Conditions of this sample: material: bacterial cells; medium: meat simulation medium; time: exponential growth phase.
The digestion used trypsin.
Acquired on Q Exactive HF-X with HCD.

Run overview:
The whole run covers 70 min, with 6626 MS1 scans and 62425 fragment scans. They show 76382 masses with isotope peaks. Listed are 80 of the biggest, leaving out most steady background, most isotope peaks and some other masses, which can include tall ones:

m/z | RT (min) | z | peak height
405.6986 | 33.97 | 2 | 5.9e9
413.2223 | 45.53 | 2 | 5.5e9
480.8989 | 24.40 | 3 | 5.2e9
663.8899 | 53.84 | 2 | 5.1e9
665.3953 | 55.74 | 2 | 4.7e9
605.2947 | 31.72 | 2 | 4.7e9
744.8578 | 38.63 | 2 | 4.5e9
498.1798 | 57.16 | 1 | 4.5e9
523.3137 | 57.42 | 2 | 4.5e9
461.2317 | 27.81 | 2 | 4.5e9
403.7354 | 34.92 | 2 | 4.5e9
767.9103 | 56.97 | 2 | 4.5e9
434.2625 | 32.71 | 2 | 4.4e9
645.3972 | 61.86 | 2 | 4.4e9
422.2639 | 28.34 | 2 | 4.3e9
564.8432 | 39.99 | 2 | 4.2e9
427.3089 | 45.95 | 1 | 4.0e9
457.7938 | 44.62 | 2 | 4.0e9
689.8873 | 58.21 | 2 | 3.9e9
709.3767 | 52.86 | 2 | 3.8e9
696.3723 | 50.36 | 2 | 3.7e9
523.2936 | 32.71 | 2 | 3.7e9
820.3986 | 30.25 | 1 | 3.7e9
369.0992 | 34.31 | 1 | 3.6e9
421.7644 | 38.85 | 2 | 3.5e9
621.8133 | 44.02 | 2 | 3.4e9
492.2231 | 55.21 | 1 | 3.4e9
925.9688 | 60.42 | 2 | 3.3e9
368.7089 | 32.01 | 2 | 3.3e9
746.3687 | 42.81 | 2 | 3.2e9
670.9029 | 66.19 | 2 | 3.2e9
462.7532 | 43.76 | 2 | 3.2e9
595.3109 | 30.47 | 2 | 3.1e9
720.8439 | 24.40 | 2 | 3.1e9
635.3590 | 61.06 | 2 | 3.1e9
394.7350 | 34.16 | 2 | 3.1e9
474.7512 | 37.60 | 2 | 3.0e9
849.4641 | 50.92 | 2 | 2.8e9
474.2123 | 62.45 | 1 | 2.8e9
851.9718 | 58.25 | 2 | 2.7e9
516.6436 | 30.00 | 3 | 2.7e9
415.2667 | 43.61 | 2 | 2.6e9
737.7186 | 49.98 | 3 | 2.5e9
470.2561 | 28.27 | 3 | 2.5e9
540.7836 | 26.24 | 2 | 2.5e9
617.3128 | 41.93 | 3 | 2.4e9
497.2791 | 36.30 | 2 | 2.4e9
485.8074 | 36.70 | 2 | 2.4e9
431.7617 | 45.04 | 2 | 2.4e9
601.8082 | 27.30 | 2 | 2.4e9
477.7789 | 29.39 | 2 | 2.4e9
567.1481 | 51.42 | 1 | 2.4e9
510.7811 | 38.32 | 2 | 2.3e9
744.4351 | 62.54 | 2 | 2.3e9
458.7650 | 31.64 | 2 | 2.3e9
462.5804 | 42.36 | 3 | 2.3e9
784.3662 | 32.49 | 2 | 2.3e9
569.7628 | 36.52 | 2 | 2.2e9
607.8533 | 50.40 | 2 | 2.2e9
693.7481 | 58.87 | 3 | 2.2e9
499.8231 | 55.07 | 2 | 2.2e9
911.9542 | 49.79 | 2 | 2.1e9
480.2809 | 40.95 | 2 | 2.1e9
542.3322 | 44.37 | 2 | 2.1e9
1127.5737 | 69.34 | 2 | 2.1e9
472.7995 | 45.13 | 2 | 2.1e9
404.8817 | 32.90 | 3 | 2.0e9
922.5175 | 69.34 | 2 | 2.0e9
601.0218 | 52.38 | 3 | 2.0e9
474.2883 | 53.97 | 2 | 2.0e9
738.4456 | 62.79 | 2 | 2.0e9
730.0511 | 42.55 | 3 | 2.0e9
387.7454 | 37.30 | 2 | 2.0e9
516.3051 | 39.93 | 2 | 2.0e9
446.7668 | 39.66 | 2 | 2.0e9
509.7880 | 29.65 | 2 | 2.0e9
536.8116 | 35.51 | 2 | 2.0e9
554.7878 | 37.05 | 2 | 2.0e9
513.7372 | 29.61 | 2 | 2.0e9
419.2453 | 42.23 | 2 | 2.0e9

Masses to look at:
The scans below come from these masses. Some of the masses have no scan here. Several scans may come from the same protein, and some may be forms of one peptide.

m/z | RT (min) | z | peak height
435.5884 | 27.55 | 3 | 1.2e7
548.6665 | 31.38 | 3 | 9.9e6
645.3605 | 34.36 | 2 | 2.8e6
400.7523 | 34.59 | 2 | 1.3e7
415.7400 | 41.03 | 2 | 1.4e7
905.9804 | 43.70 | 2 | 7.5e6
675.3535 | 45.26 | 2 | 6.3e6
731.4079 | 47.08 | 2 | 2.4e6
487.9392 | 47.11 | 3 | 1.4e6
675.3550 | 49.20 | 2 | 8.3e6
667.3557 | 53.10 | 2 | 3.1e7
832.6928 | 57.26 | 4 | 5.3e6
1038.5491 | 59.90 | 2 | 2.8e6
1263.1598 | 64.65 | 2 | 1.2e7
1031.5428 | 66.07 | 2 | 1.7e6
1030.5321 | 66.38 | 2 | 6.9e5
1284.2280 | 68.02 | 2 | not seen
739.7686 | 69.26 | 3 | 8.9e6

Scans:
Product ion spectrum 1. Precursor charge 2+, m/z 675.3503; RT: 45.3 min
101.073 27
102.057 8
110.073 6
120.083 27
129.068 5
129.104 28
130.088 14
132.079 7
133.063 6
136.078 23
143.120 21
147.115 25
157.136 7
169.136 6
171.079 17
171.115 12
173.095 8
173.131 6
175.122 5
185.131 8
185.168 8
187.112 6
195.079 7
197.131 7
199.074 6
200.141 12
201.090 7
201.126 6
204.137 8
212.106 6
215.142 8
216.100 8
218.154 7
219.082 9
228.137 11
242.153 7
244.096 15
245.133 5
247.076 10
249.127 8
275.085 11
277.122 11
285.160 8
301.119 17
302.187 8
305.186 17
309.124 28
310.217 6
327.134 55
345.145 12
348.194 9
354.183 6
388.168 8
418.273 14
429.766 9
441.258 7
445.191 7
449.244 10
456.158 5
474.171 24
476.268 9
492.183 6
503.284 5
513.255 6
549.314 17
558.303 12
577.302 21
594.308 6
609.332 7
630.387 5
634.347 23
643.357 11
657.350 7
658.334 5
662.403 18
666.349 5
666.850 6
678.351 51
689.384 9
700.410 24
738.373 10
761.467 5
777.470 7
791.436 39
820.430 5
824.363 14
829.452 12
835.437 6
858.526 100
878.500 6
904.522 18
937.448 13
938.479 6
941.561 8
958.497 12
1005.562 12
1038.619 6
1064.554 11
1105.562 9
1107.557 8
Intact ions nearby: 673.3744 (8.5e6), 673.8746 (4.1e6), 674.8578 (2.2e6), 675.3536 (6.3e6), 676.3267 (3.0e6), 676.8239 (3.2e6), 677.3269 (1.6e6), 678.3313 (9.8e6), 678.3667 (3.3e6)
Identified fragments:
- imm. Q, 101.07
- a1, 102.06
- y1-H2O, 129.10
- y1-NH3, 130.09
- y1, 147.12
- b2-H2O, 199.07
- y2-H2O, 200.14
- y2-NH3, 201.13
- y2, 218.15
- y3, 305.19
- internal PVL, 310.22
- b3-H2O, 327.13
- b3, 345.15
- y4, 418.27
- y8++, 429.77
- internal PVLM, 441.26
- b4-H2O, 474.17
- b4, 492.18
- y9++, 503.28
- y5, 549.31
- precursor-CH4SO++, 643.36
- y6, 662.40
- precursor-H2O++, 666.35
- precursor-H2O++ iso1, 666.85
- y7, 761.47
- y8, 858.53
- y9-CH4SO, 941.56
- y9, 1005.56
First choice: ESQM(+15.99)PVLMLSAK
Certainty: confident, 99%
Other contenders: nothing close
From: Response regulator transcription factor (RAK27_15070, A0AAW9JWJ3)
Probably co-isolated: GLNC(+57.02)LITGATGSGK (2+), giving b2 171.12, y2 204.14, b3 285.16, y4 348.19, b4 445.19, y5 449.24, y7 577.30, y8 678.35, y9 791.44, y10 904.52, y11 1064.55

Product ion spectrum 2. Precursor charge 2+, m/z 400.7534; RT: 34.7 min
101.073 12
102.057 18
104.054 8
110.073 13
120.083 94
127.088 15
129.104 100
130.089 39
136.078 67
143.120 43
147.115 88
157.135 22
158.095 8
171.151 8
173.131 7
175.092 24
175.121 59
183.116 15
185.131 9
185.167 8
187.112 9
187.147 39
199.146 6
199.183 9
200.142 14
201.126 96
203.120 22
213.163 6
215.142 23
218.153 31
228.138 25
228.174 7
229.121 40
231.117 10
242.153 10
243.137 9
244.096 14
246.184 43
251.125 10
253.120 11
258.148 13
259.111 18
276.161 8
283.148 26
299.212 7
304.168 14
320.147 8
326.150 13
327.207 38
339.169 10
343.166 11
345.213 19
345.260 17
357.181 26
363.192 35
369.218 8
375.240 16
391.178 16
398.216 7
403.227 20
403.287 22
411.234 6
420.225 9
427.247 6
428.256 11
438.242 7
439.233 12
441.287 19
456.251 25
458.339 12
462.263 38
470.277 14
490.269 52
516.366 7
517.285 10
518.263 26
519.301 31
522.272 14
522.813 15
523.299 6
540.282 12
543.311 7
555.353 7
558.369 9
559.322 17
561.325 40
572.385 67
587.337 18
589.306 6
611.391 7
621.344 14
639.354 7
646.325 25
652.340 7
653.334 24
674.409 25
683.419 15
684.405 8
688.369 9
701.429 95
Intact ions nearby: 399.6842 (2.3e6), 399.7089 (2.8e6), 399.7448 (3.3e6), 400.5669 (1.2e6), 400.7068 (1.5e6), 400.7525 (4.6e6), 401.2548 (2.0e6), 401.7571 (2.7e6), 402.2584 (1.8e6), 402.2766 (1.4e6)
Identified fragments:
- imm. E, 102.06
- y1-H2O, 129.10
- y1-NH3, 130.09
- y1, 147.12
- a2, 201.13
- y2-H2O, 228.17
- b2, 229.12
- y2, 246.18
- internal NLV, 327.21
- internal ENL-H2O, 339.17
- b3, 343.17
- internal ENL, 357.18
- a4, 428.26
- b4-H2O, 438.24
- b4, 456.25
- y4, 458.34
- y5-NH3, 555.35
- y5, 572.39
- y6-H2O, 683.42
- y6-NH3, 684.41
- y6, 701.43
First choice: VENLVVK
Certainty: confident, 99%
Other contenders: nothing close
From: ABC transporter ATP-binding protein (RAK27_09340, A0AAW9K6I4)

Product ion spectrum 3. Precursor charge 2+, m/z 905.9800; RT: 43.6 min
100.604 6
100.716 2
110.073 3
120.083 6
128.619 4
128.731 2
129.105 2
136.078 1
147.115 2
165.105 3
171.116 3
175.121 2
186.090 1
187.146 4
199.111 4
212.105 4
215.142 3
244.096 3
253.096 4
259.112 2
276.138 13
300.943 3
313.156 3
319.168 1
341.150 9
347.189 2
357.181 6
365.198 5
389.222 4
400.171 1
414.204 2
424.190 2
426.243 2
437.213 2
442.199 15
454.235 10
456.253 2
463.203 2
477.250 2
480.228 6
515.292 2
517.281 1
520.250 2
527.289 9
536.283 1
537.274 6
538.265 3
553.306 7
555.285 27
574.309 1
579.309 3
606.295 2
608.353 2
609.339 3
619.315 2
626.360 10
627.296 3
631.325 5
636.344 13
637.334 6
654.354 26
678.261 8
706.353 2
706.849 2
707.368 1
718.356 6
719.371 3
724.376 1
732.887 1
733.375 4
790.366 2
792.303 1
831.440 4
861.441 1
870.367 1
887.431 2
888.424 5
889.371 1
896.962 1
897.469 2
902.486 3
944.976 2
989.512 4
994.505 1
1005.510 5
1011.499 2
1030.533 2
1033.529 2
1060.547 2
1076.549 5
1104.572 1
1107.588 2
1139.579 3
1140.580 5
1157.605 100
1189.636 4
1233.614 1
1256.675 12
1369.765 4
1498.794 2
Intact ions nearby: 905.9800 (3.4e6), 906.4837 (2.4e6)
Identified fragments:
- y1-H2O, 129.11
- y1, 147.12
- a2, 171.12
- b2, 199.11
- internal PN, 212.11
- internal NE, 244.10
- b3, 313.16
- internal PNE, 341.15
- internal NEL, 357.18
- a4, 414.20
- b4-H2O, 424.19
- b4, 442.20
- internal PNEL, 454.24
- internal NELV, 456.25
- y4, 517.28
- a5, 527.29
- b5-H2O, 537.27
- internal PNELV, 553.31
- b5, 555.29
- y5, 574.31
- y12++, 579.31
- a6, 626.36
- y6, 631.33
- b6-H2O, 636.34
- b6-NH3, 637.33
- b6, 654.35
- y7, 718.36
- y8, 831.44
- precursor-NH3++, 897.47
- y9, 902.49
- y10, 989.51
- y11, 1060.55
- y12-NH3, 1140.58
- y12, 1157.61
- y13, 1256.68
- y14, 1369.77
- y15, 1498.79
First choice: TPNELVPASALSGGNQQK
Certainty: confident, 99%
Other contenders: nothing close
From: ABC transporter ATP-binding protein (RAK27_09340, A0AAW9K6I4)

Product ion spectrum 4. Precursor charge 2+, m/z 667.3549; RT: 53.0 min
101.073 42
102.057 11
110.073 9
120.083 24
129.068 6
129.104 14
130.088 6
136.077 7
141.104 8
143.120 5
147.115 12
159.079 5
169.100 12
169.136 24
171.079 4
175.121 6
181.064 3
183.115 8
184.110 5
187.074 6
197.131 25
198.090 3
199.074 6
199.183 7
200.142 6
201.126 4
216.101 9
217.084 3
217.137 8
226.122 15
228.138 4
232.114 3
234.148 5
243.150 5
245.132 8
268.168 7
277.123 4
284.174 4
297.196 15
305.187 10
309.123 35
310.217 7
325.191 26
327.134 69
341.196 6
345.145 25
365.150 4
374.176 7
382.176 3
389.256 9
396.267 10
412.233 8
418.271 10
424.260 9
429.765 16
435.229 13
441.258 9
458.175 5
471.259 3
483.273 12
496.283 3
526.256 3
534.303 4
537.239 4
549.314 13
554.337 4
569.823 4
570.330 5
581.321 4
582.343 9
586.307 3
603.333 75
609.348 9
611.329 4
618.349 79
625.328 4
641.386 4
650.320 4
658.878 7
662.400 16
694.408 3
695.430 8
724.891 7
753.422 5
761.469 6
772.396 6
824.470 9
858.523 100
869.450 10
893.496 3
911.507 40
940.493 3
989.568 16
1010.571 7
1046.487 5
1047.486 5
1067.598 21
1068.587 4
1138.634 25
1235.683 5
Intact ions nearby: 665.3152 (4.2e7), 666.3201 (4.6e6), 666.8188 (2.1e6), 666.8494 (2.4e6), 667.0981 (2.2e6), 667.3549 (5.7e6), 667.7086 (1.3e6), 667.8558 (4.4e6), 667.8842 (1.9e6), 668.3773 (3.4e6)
Compared with scan 1, this peptide measures about 15.99 Da lighter. The peaks in common include scan 1's y1, y3, y4, y5, y6, y7, y8 and y8++. Moved by the same mass: scan 1's y9 to 989.57.
Identified fragments:
- imm. Q, 101.07
- a1, 102.06
- y1-H2O, 129.10
- y1-NH3, 130.09
- y1, 147.12
- b2-H2O, 199.07
- y2-H2O, 200.14
- y2-NH3, 201.13
- b2, 217.08
- y3, 305.19
- internal PVL, 310.22
- b3-H2O, 327.13
- b3, 345.15
- y4, 418.27
- y8++, 429.77
- internal MPVL, 441.26
- b4-H2O, 458.18
- y5, 549.31
- y6, 662.40
- y7, 761.47
- y8, 858.52
- y9, 989.57
First choice: ESQMPVLMLSAK
Certainty: confident, 99%
Other contenders: nothing close
From: Response regulator transcription factor (RAK27_15070, A0AAW9JWJ3)

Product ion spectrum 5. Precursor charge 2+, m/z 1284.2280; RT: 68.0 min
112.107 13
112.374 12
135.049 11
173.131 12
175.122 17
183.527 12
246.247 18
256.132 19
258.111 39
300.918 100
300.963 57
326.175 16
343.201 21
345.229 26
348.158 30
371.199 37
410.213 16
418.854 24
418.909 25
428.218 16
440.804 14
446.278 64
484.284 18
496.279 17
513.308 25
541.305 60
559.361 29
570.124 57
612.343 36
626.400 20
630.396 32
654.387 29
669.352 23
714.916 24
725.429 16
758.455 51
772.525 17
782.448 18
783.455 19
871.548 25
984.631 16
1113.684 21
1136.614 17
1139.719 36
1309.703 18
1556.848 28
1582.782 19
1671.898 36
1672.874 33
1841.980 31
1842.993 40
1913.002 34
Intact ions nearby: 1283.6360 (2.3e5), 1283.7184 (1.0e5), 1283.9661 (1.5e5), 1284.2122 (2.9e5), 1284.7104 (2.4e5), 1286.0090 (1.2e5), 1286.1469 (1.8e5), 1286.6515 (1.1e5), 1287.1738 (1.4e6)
Identified fragments:
- y1, 175.12
- b3, 258.11
- a4, 343.20
- y3, 345.23
- b4, 371.20
- y4, 446.28
- b5, 484.28
- a6, 513.31
- b6, 541.31
- y5, 559.36
- y6, 630.40
- b7, 654.39
- b8, 725.43
- y7, 758.46
- b9, 782.45
- b9 iso1, 783.46
- y8, 871.55
- y9, 984.63
- y10, 1113.68
- y15, 1556.85
- b17, 1582.78
- y16, 1671.90
- y18, 1841.98
- y18 iso1, 1842.99
- y19, 1913.00
First choice: AGEILGIAGIDGNGQSELIQAITGLR as its M+1 isotope
Certainty: fairly confident, 90%
Other contenders: nothing close
From: ABC transporter ATP-binding protein (RAK27_09340, A0AAW9K6I4)

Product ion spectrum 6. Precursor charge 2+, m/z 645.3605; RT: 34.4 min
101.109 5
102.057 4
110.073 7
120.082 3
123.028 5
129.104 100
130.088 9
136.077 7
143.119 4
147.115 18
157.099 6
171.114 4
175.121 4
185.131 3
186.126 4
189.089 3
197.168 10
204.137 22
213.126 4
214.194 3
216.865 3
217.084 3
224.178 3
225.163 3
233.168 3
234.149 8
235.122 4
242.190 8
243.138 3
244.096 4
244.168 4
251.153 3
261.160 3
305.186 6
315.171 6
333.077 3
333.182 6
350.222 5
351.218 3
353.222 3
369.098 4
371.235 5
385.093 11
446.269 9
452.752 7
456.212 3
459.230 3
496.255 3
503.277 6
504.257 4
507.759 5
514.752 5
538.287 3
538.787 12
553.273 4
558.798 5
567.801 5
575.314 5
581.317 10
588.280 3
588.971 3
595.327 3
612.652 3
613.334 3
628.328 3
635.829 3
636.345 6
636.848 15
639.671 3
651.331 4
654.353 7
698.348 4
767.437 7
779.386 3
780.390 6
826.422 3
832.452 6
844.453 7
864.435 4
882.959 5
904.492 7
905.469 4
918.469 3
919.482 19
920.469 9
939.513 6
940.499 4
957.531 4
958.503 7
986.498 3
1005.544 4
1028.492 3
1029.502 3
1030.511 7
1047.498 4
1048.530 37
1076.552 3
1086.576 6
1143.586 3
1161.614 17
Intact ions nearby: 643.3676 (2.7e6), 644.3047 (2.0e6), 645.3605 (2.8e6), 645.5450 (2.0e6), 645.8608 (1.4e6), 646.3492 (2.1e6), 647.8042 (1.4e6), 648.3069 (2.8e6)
Identified fragments:
- a1, 101.11
- imm. E, 102.06
- y1-H2O, 129.10
- y1-NH3, 130.09
- y1, 147.12
- y2-H2O, 186.13
- y2, 204.14
- a2, 214.19
- b2-H2O, 224.18
- b2-NH3, 225.16
- b2, 242.19
- y3-H2O, 315.17
- y3, 333.18
- b3-H2O, 353.22
- b3, 371.24
- y4, 446.27
- y5, 575.31
- y11++, 581.32
- precursor-NH3++, 636.85
- y8, 832.45
- b8, 844.45
- y9, 919.48
- b9, 957.53
- y10-H2O, 1030.51
- y10, 1048.53
- b10, 1086.58
- y11, 1161.61
First choice: KIESGSIELEGK
Certainty: confident, 99%
Other contenders: nothing close
From: ABC transporter ATP-binding protein (RAK27_09340, A0AAW9K6I4)
Probably co-isolated: GVETHLSYVASK (2+), giving b2 157.10, y2 234.15, y3 305.19, y6 654.35, y7 767.44, y9 1005.54

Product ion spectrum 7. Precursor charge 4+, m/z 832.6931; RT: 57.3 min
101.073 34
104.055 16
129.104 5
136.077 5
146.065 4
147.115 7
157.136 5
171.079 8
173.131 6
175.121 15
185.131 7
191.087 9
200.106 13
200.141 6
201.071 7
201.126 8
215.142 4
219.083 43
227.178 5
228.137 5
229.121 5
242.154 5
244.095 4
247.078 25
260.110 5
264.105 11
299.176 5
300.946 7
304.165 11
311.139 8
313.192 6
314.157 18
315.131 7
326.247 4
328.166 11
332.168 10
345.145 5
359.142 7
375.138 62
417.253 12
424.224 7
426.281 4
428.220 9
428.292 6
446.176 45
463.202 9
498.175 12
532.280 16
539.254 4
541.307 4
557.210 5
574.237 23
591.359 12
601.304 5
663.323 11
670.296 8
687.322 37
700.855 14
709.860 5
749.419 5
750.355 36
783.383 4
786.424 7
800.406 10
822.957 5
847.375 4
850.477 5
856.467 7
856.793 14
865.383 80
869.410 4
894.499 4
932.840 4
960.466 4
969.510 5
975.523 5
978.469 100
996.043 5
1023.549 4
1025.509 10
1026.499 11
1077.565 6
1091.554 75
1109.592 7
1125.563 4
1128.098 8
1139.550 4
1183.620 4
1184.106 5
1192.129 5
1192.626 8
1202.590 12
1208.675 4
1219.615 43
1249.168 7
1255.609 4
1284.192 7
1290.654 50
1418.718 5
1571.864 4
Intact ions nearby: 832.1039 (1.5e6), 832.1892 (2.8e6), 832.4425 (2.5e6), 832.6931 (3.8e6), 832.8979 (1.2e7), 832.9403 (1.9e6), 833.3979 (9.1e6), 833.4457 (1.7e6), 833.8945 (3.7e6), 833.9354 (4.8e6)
Identified fragments:
- imm. Q, 101.07
- imm. M, 104.06
- y1-H2O, 129.10
- imm. Y, 136.08
- y1, 147.12
- a2, 191.09
- b2-H2O, 201.07
- b2, 219.08
- b3-H2O, 314.16
- b3, 332.17
- y4, 428.29
- y5, 591.36
- y14++, 786.42
- y15++, 850.48
- y22+++, 856.47
- y17++, 996.04
- y9, 1023.55
- y18++, 1077.57
- y19++, 1128.10
- y20-NH3++, 1183.62
- y20++, 1192.13
- y20++ iso1, 1192.63
- y22++, 1284.19
- y14, 1571.86
First choice: MSLAENIALQTYYQKPLSNHGFLDYPAIK as its M+2 isotope
Certainty: fairly confident, 85%
Other contenders: nothing close
From: ABC transporter ATP-binding protein (RAK27_09340, A0AAW9K6I4)

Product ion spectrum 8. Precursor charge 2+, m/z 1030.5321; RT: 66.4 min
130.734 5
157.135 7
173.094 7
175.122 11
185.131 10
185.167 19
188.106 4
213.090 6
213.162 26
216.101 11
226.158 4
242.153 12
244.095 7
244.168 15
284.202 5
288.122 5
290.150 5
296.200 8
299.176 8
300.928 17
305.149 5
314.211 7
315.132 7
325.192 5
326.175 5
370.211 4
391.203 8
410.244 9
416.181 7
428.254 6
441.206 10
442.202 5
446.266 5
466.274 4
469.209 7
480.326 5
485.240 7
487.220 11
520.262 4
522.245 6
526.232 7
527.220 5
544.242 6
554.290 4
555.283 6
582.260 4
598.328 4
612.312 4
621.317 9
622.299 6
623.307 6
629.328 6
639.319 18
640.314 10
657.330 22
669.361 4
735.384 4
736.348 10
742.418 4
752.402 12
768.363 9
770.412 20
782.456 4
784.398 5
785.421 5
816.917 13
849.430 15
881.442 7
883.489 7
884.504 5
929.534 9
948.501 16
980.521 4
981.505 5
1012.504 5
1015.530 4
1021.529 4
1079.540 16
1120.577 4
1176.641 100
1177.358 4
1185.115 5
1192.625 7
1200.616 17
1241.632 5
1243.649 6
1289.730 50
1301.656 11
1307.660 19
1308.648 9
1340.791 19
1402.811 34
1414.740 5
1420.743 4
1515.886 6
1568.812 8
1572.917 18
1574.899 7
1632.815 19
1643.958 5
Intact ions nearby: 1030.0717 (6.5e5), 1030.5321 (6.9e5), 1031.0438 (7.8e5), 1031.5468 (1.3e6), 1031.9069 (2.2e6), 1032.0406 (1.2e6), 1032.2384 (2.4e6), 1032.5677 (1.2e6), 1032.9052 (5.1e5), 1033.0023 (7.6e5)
Identified fragments:
- a2, 185.17
- b2, 213.16
- y2-H2O, 226.16
- y2, 244.17
- b3-H2O, 296.20
- b3, 314.21
- internal PDI, 326.18
- y3, 391.20
- b4-H2O, 410.24
- b4, 428.25
- internal PDID, 441.21
- y4, 522.25
- internal PDIDL, 554.29
- y5, 621.32
- b6-NH3, 623.31
- y6, 736.35
- y14++, 816.92
- y7, 849.43
- y8-CH4SO, 884.50
- y8, 948.50
- precursor-H2O++, 1021.53
- y9, 1079.54
- y10, 1192.63
- y11-CH4SO, 1243.65
- y11, 1307.66
- y12, 1420.74
- y14, 1632.82
First choice: IVTNPDIDLMVLDVMM(+15.99)PK
Certainty: fairly confident, 85%
Other contenders: nothing close
From: Response regulator transcription factor (RAK27_15070, A0AAW9JWJ3)
Probably co-isolated: TADQAGLIIPVVISVYEDR (2+), giving b2 173.09, y1 175.12, b3 288.12, y2 290.15, b4 416.18, b5 487.22, b6 544.24, y4 582.26, b7 657.33, y6 768.36, b8 770.41, y7 881.44, y8 980.52, y10 1176.64, y11 1289.73, y12 1402.81, y13 1515.89, y14 1572.92, y15 1643.96

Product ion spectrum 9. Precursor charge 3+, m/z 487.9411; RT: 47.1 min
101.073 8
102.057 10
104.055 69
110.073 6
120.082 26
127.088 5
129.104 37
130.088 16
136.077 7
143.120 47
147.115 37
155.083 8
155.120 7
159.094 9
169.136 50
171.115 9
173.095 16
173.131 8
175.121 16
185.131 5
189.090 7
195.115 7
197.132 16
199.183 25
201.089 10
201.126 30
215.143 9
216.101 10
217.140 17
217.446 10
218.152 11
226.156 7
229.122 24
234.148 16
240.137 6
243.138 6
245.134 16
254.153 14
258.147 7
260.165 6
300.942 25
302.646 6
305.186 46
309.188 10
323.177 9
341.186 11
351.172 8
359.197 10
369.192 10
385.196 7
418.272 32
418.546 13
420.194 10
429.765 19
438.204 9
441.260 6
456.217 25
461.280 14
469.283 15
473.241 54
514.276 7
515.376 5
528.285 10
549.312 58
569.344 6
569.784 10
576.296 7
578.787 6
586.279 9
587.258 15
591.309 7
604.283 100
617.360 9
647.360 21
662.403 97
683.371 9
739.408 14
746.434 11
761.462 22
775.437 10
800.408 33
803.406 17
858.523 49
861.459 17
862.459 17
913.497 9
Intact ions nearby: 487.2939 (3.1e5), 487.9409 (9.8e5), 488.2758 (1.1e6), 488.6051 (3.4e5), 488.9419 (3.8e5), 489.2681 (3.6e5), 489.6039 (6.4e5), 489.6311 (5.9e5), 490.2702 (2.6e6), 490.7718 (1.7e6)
Against scan 4, this peptide measures about 128.11 Da heavier. Recurring here: that scan's y1, y3, y4, y5, y6, y7, y8 and y8++. Shifted by that mass: scan 4's b3 to 473.24 (b4 here).
Identified fragments:
- imm. Q, 101.07
- imm. E, 102.06
- imm. M, 104.06
- y1-H2O, 129.10
- y1-NH3, 130.09
- y1, 147.12
- internal PV-CO, 169.14
- b3++, 173.10
- internal PV, 197.13
- y2-NH3, 201.13
- internal SQ, 216.10
- internal LM-CO, 217.14
- y2, 218.15
- b2-H2O, 240.14
- internal LM, 245.13
- b2, 258.15
- b5++, 302.65
- y3, 305.19
- b6++, 351.17
- y4, 418.27
- y8++, 429.77
- internal MPVL, 441.26
- b4-NH3, 456.22
- b4, 473.24
- y5, 549.31
- b5-H2O, 586.28
- b5-NH3, 587.26
- b5, 604.28
- y6, 662.40
- y7, 761.46
- b7, 800.41
- y8, 858.52
- b8, 913.50
First choice: KESQMPVLMLSAK
Certainty: fairly confident, 90%
Other contenders: nothing close
From: Response regulator transcription factor (RAK27_15070, A0AAW9JWJ3)
Probably co-isolated: IDVWGVGTK (2+), giving b2 229.12, y5 461.28, b4 514.28, y6 647.36, y7 746.43, y8 861.46

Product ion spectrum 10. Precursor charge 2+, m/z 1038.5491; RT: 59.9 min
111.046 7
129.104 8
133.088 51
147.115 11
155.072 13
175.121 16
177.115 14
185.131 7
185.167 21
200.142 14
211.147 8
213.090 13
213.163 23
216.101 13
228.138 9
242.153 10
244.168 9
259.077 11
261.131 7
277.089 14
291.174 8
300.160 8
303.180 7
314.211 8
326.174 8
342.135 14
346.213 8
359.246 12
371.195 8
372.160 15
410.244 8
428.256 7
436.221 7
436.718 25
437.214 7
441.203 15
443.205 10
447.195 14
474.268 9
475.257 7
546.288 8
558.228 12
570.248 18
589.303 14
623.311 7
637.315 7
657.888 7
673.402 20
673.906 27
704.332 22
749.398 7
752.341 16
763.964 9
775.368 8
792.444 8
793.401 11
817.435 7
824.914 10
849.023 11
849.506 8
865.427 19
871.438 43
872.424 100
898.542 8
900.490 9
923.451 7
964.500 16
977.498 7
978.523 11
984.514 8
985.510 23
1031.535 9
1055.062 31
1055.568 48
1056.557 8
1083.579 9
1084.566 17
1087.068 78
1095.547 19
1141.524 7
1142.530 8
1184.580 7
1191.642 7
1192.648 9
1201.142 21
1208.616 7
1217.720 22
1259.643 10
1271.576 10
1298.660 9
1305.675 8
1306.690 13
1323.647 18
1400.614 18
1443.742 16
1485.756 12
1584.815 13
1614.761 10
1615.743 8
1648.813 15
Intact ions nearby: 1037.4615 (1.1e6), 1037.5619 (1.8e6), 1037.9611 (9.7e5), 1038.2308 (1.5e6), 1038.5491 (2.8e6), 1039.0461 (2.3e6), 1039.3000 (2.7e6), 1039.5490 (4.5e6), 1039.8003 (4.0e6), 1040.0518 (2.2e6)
Relative to scan 8, this peptide measures about 16.03 Da heavier. The peaks in common include that scan's b2, b3, b4 and y2.
Identified fragments:
- y1-H2O, 129.10
- y1, 147.12
- a2, 185.17
- b2, 213.16
- y2, 244.17
- b3, 314.21
- b4-H2O, 410.24
- b4, 428.26
- b6-NH3, 623.31
- y5, 637.32
- y6, 752.34
- y14++, 824.91
- y7, 865.43
- y16-H2O++, 923.45
- y8, 964.50
- y9-CH4SO, 1031.54
- y9, 1095.55
- y10, 1208.62
- y11, 1323.65
- y14-CH4SO, 1584.82
- y14, 1648.81
First choice: IVTNPDIDLMVLDVM(+15.99)M(+15.99)PK
Certainty: fairly confident, 90%
Other contenders: nothing close
From: Response regulator transcription factor (RAK27_15070, A0AAW9JWJ3)

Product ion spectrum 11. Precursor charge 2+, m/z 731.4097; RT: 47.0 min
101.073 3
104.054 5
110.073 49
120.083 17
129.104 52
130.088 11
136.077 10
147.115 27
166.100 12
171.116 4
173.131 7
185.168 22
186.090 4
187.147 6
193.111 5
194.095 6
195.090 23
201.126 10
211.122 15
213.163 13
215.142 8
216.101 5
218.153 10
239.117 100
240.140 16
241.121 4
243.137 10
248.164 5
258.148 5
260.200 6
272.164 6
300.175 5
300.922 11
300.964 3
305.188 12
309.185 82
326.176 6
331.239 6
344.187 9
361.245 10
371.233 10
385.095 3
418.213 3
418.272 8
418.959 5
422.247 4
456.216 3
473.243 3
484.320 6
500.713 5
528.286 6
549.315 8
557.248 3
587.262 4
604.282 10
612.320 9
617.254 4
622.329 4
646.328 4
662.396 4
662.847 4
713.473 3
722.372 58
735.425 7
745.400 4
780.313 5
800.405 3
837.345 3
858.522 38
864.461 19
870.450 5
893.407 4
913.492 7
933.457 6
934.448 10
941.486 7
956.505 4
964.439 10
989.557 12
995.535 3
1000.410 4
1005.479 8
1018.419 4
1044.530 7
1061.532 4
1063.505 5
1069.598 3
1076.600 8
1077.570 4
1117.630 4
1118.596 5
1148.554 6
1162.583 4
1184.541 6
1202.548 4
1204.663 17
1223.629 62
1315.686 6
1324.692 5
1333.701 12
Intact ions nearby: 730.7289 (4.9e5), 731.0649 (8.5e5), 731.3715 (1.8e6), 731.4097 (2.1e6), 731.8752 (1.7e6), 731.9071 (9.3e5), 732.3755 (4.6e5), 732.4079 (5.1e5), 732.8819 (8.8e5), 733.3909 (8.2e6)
Same neutral mass as scan 9, in a different charge state and at about the same time. The peaks in common include scan 9's b8, y1, y2, y3, y4, y5, y6 and y8.
Identified fragments:
- imm. Q, 101.07
- imm. M, 104.05
- y1-H2O, 129.10
- y1-NH3, 130.09
- y1, 147.12
- y2-NH3, 201.13
- y2, 218.15
- b2-H2O, 240.14
- b2-NH3, 241.12
- b2, 258.15
- internal LSA, 272.16
- y3, 305.19
- y4, 418.27
- b4-NH3, 456.22
- b4, 473.24
- y5, 549.32
- b5-NH3, 587.26
- b5, 604.28
- y6, 662.40
- b7, 800.41
- y8, 858.52
- b8, 913.49
- y9, 989.56
- b9, 1044.53
- y10, 1117.63
- y11, 1204.66
- b12, 1315.69
- y12, 1333.70
First choice: KESQMPVLMLSAK
Certainty: fairly confident, 90%
Other contenders: nothing close
From: Response regulator transcription factor (RAK27_15070, A0AAW9JWJ3)

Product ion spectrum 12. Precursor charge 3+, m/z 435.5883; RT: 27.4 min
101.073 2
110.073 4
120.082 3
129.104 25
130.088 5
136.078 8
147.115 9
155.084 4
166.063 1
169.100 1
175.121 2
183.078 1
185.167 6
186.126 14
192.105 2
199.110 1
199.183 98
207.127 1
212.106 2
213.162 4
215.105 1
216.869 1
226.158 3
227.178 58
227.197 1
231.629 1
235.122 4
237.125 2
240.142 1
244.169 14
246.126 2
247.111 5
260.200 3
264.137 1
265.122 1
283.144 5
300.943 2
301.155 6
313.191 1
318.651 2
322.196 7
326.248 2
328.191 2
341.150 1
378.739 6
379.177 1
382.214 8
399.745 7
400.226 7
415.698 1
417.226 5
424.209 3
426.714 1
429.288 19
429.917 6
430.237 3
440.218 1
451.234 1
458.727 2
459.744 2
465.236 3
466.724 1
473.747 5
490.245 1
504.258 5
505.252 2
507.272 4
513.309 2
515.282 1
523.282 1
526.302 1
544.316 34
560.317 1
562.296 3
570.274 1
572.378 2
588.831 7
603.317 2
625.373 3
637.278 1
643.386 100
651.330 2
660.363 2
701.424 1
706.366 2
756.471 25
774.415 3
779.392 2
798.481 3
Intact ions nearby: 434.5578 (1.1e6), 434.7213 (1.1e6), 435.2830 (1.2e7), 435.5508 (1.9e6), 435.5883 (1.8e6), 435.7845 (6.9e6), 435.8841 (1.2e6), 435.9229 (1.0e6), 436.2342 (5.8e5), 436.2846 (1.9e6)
Identified fragments:
- imm. H, 110.07
- y1-H2O, 129.10
- y1-NH3, 130.09
- y1, 147.12
- b2-NH3, 169.10
- b2, 186.13
- y2, 260.20
- y7++, 399.75
- b8-NH3++, 415.70
- b8++, 424.21
- precursor-NH3+++, 429.92
- b9-NH3++, 465.24
- b9++, 473.75
- b5-NH3, 490.25
- b5, 507.27
- b10++, 523.28
- y10++, 560.32
- y5, 572.38
- y11++, 588.83
- y6, 701.42
- y7, 798.48
First choice: KGPSHPENVVLK
Certainty: fairly confident, 90%
Other contenders: nothing close
From: ABC transporter ATP-binding protein (RAK27_09340, A0AAW9K6I4)
Probably co-isolated: ILVDGKPK (2+), giving b2 227.18, y2 244.17, b3 326.25, y4 429.29, y5 544.32, y6 643.39, y7 756.47

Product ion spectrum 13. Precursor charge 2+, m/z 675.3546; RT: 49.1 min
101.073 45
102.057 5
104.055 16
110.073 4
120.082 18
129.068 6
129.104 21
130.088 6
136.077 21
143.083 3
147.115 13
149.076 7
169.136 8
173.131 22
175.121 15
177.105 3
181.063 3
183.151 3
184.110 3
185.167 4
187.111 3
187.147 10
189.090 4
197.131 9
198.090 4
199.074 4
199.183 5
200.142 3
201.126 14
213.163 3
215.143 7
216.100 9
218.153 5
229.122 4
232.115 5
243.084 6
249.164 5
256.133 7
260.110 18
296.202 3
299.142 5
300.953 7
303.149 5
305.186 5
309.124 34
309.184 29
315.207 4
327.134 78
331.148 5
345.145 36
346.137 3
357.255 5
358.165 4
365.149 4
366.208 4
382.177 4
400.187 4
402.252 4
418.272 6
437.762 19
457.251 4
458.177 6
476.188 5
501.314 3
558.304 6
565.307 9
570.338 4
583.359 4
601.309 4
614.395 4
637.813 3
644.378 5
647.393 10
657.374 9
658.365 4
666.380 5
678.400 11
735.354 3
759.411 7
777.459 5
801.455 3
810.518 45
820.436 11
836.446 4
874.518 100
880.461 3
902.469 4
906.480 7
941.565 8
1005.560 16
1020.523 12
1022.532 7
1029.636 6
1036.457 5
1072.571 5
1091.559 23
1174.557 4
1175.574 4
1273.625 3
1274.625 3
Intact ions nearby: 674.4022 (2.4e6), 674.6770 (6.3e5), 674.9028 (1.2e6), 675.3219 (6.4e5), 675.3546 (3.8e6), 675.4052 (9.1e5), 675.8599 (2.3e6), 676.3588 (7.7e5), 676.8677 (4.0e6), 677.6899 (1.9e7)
The same precursor as scan 1, but 4 min later. A modification may sit on another residue here, which would move the fragments between the two sites. The peaks in common include scan 1's b3, y1, y2, y3, y4 and y9.
Identified fragments:
- imm. Q, 101.07
- a1, 102.06
- imm. M, 104.06
- y1-H2O, 129.10
- y1-NH3, 130.09
- y1, 147.12
- a2, 189.09
- b2-H2O, 199.07
- y2-H2O, 200.14
- y2-NH3, 201.13
- y2, 218.15
- y3, 305.19
- b3-H2O, 327.13
- b3, 345.15
- y4, 418.27
- y8++, 437.76
- internal PVLM(+15.99), 457.25
- b4-H2O, 458.18
- b4, 476.19
- y10-H2O++, 558.30
- y5, 565.31
- internal PVLM(+15.99)L, 570.34
- y6-CH4SO, 614.40
- internal PVLM(+15.99)LS, 657.37
- y6, 678.40
- y7, 777.46
- y8-CH4SO, 810.52
- y8, 874.52
- y9-CH4SO, 941.57
- y9, 1005.56
First choice: ESQMPVLM(+15.99)LSAK
Certainty: confident, 99%
Other contenders: nothing close
From: Response regulator transcription factor (RAK27_15070, A0AAW9JWJ3)
Probably co-isolated: MQANFDEIINR (2+), giving y1 175.12, b2 260.11, b3 331.15, y3 402.25, y5 644.38, y6 759.41, y7 906.48, y8 1020.52, y9 1091.56

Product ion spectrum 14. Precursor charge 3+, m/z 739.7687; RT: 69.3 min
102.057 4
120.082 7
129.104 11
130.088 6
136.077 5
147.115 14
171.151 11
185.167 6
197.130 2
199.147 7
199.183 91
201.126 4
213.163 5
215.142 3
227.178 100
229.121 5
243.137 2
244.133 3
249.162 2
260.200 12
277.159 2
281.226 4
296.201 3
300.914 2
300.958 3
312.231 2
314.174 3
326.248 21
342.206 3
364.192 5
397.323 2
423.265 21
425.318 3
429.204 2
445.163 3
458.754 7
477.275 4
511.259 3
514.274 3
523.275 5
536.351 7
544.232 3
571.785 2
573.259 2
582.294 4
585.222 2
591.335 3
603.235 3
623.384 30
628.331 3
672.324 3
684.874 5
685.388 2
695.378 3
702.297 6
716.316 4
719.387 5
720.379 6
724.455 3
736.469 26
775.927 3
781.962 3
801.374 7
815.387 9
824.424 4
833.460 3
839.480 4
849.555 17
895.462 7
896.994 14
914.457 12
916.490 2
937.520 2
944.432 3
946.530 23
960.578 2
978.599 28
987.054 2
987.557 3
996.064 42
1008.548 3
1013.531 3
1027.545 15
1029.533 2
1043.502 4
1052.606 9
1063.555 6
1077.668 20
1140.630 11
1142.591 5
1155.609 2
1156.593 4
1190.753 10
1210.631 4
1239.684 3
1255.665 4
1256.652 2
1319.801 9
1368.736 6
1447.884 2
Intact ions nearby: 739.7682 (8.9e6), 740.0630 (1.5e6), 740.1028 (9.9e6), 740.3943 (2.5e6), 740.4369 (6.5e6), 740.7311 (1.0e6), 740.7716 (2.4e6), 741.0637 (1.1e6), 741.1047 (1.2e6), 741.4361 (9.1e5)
Identified fragments:
- imm. E, 102.06
- y1-H2O, 129.10
- y1-NH3, 130.09
- imm. Y, 136.08
- y1, 147.12
- internal VV-CO, 171.15
- internal LV-CO, 185.17
- internal VV, 199.15
- a2, 199.18
- internal LS, 201.13
- internal LV, 213.16
- internal EI-CO, 215.14
- b2, 227.18
- internal VE, 229.12
- internal EI, 243.14
- internal DK, 244.13
- internal IY-CO, 249.16
- y2, 260.20
- internal IY, 277.16
- internal LVV, 312.23
- internal VVD, 314.17
- b3, 326.25
- internal EIV, 342.21
- internal SIY, 364.19
- a4, 397.32
- y3, 423.27
- b4, 425.32
- internal VVDD, 429.20
- internal VDDD, 445.16
- internal LSIY, 477.28
- b9++, 514.27
- y4, 536.35
- y5, 623.38
- b12++, 684.87
- y12++, 724.46
- y6, 736.47
- y13++, 781.96
- y14++, 839.48
- y7, 849.56
- y15++, 896.99
- y16-H2O++, 937.52
- y16++, 946.53
- y8, 978.60
- y17-H2O++, 987.05
- y17-NH3++, 987.56
- y17++, 996.06
- b9, 1027.55
- y18++, 1052.61
- y9, 1077.67
- b10, 1140.63
- y10, 1190.75
- y11, 1319.80
- b12, 1368.74
- y12, 1447.88
First choice: ILVVDDDKEIVELLSIYIK
Certainty: confident, 99%
Other contenders: nothing close
From: Response regulator transcription factor (RAK27_15070, A0AAW9JWJ3)

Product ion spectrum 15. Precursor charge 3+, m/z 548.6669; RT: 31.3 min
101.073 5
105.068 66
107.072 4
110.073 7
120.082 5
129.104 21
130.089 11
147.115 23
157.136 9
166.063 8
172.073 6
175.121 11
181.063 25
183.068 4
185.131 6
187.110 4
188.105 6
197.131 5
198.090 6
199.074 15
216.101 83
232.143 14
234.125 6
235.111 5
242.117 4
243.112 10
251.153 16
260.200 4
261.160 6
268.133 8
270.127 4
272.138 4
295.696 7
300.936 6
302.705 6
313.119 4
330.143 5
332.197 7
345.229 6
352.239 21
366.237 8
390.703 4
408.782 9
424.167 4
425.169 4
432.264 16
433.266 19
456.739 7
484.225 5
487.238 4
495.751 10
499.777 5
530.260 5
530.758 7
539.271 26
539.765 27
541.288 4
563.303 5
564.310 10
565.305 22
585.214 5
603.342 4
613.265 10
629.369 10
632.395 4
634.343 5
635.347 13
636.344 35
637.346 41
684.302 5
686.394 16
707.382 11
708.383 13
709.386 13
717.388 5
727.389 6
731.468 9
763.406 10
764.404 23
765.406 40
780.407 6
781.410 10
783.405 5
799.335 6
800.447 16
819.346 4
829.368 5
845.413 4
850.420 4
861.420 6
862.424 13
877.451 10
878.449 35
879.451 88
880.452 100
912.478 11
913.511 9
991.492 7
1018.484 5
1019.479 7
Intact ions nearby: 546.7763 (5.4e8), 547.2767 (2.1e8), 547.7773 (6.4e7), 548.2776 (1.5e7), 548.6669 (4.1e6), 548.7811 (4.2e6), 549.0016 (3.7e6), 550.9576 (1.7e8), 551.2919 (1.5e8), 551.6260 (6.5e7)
Identified fragments:
- imm. H, 110.07
- y1-H2O, 129.10
- y1-NH3, 130.09
- y1, 147.12
- b2, 251.15
- y2, 261.16
- y3, 332.20
- b7++, 366.24
- y6, 629.37
- b6, 632.40
- y7, 686.39
- b7, 731.47
- y8-NH3, 783.41
First choice: IHGKPVVINGPTVANK
Certainty: fairly confident, 90%
Other contenders: nothing close
From: ABC transporter ATP-binding protein (RAK27_09340, A0AAW9K6I4)
Probably co-isolated: DRPDEADQNDVELK (3+), giving y2 260.20, b2 272.14, b4 484.23, y5 603.34, b5 613.27, b6 684.30, y6 717.39, b7 799.34

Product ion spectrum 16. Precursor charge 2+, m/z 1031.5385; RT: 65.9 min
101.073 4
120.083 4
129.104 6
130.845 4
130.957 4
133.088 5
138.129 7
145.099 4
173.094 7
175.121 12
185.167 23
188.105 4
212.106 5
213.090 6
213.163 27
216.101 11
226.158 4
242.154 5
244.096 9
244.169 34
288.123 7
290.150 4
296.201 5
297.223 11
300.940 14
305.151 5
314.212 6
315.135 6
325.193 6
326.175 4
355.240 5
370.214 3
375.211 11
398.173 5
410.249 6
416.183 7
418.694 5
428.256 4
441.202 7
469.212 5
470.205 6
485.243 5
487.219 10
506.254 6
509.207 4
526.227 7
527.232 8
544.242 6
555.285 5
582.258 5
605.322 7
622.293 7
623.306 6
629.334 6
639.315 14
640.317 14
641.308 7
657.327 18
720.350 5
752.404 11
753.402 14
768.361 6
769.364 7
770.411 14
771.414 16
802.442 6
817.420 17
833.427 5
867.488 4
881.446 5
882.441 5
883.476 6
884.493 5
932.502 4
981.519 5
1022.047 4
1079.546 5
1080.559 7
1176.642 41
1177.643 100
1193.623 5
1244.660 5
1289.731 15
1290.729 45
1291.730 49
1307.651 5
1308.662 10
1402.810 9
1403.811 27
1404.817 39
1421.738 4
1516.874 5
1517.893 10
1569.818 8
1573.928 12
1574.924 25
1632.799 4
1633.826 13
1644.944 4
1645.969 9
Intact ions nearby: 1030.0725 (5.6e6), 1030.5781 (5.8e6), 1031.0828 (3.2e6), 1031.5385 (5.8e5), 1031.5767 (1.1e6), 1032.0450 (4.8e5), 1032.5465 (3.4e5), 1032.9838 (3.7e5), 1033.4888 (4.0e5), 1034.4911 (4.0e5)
Identified fragments:
- y1-H2O, 129.10
- a2, 185.17
- b2, 213.16
- y2-H2O, 226.16
- y2, 244.17
- b3-H2O, 296.20
- b3, 314.21
- y3, 375.21
- b4-H2O, 410.25
- b4, 428.26
- y4, 506.25
- y5, 605.32
- b6-NH3, 623.31
- y6, 720.35
- y7, 833.43
- y8, 932.50
- b9, 981.52
- y9, 1079.55
- y9 iso1, 1080.56
- y11, 1307.65
- y11 iso1, 1308.66
- y14, 1632.80
First choice: IVTNPDIDLM(+15.99)VLDVMMPK as its M+2 isotope
Certainty: fairly confident, 90%
Other contenders: IVTN(+0.98)PDIDLM(+15.99)VLDVMMPK as its M+1 isotope - doubtful, 10%
From: Response regulator transcription factor (RAK27_15070, A0AAW9JWJ3)

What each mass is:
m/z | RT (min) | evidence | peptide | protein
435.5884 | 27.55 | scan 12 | KGPSHPENVVLK | ABC transporter ATP-binding protein (A0AAW9K6I4)
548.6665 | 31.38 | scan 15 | IHGKPVVINGPTVANK | ABC transporter ATP-binding protein (A0AAW9K6I4)
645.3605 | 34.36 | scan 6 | KIESGSIELEGK | ABC transporter ATP-binding protein (A0AAW9K6I4)
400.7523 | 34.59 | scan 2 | VENLVVK | ABC transporter ATP-binding protein (A0AAW9K6I4)
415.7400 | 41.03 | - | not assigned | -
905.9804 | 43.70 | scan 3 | TPNELVPASALSGGNQQK | ABC transporter ATP-binding protein (A0AAW9K6I4)
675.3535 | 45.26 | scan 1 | ESQM(+15.99)PVLMLSAK | Response regulator transcription factor (A0AAW9JWJ3)
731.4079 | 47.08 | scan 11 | KESQMPVLMLSAK | Response regulator transcription factor (A0AAW9JWJ3)
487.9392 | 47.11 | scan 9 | KESQMPVLMLSAK | Response regulator transcription factor (A0AAW9JWJ3)
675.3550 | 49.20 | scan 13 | ESQMPVLM(+15.99)LSAK | Response regulator transcription factor (A0AAW9JWJ3)
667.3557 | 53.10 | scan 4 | ESQMPVLMLSAK | Response regulator transcription factor (A0AAW9JWJ3)
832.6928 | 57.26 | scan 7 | MSLAENIALQTYYQKPLSNHGFLDYPAIK as its M+2 isotope | ABC transporter ATP-binding protein (A0AAW9K6I4)
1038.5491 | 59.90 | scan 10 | IVTNPDIDLMVLDVM(+15.99)M(+15.99)PK | Response regulator transcription factor (A0AAW9JWJ3)
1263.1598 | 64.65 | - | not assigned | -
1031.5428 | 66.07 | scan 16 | IVTNPDIDLM(+15.99)VLDVMMPK as its M+2 isotope | Response regulator transcription factor (A0AAW9JWJ3)
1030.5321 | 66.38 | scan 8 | IVTNPDIDLMVLDVMM(+15.99)PK | Response regulator transcription factor (A0AAW9JWJ3)
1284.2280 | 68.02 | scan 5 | AGEILGIAGIDGNGQSELIQAITGLR as its M+1 isotope | ABC transporter ATP-binding protein (A0AAW9K6I4)
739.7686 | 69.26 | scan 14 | ILVVDDDKEIVELLSIYIK | Response regulator transcription factor (A0AAW9JWJ3)

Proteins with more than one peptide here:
- Scans 1, 4, 8, 9, 10, 11, 13, 14 and 16: 4 peptides of Response regulator transcription factor (RAK27_15070, A0AAW9JWJ3). These scans cover residues 3-21, 40-57 and 69-81 of its 229 residues.
- Scans 2, 3, 5, 6, 7, 12 and 15: 7 peptides of ABC transporter ATP-binding protein (RAK27_09340, A0AAW9K6I4). These scans cover residues 66-81, 250-268, 285-322, 353-381 and 395-412 of its 527 residues.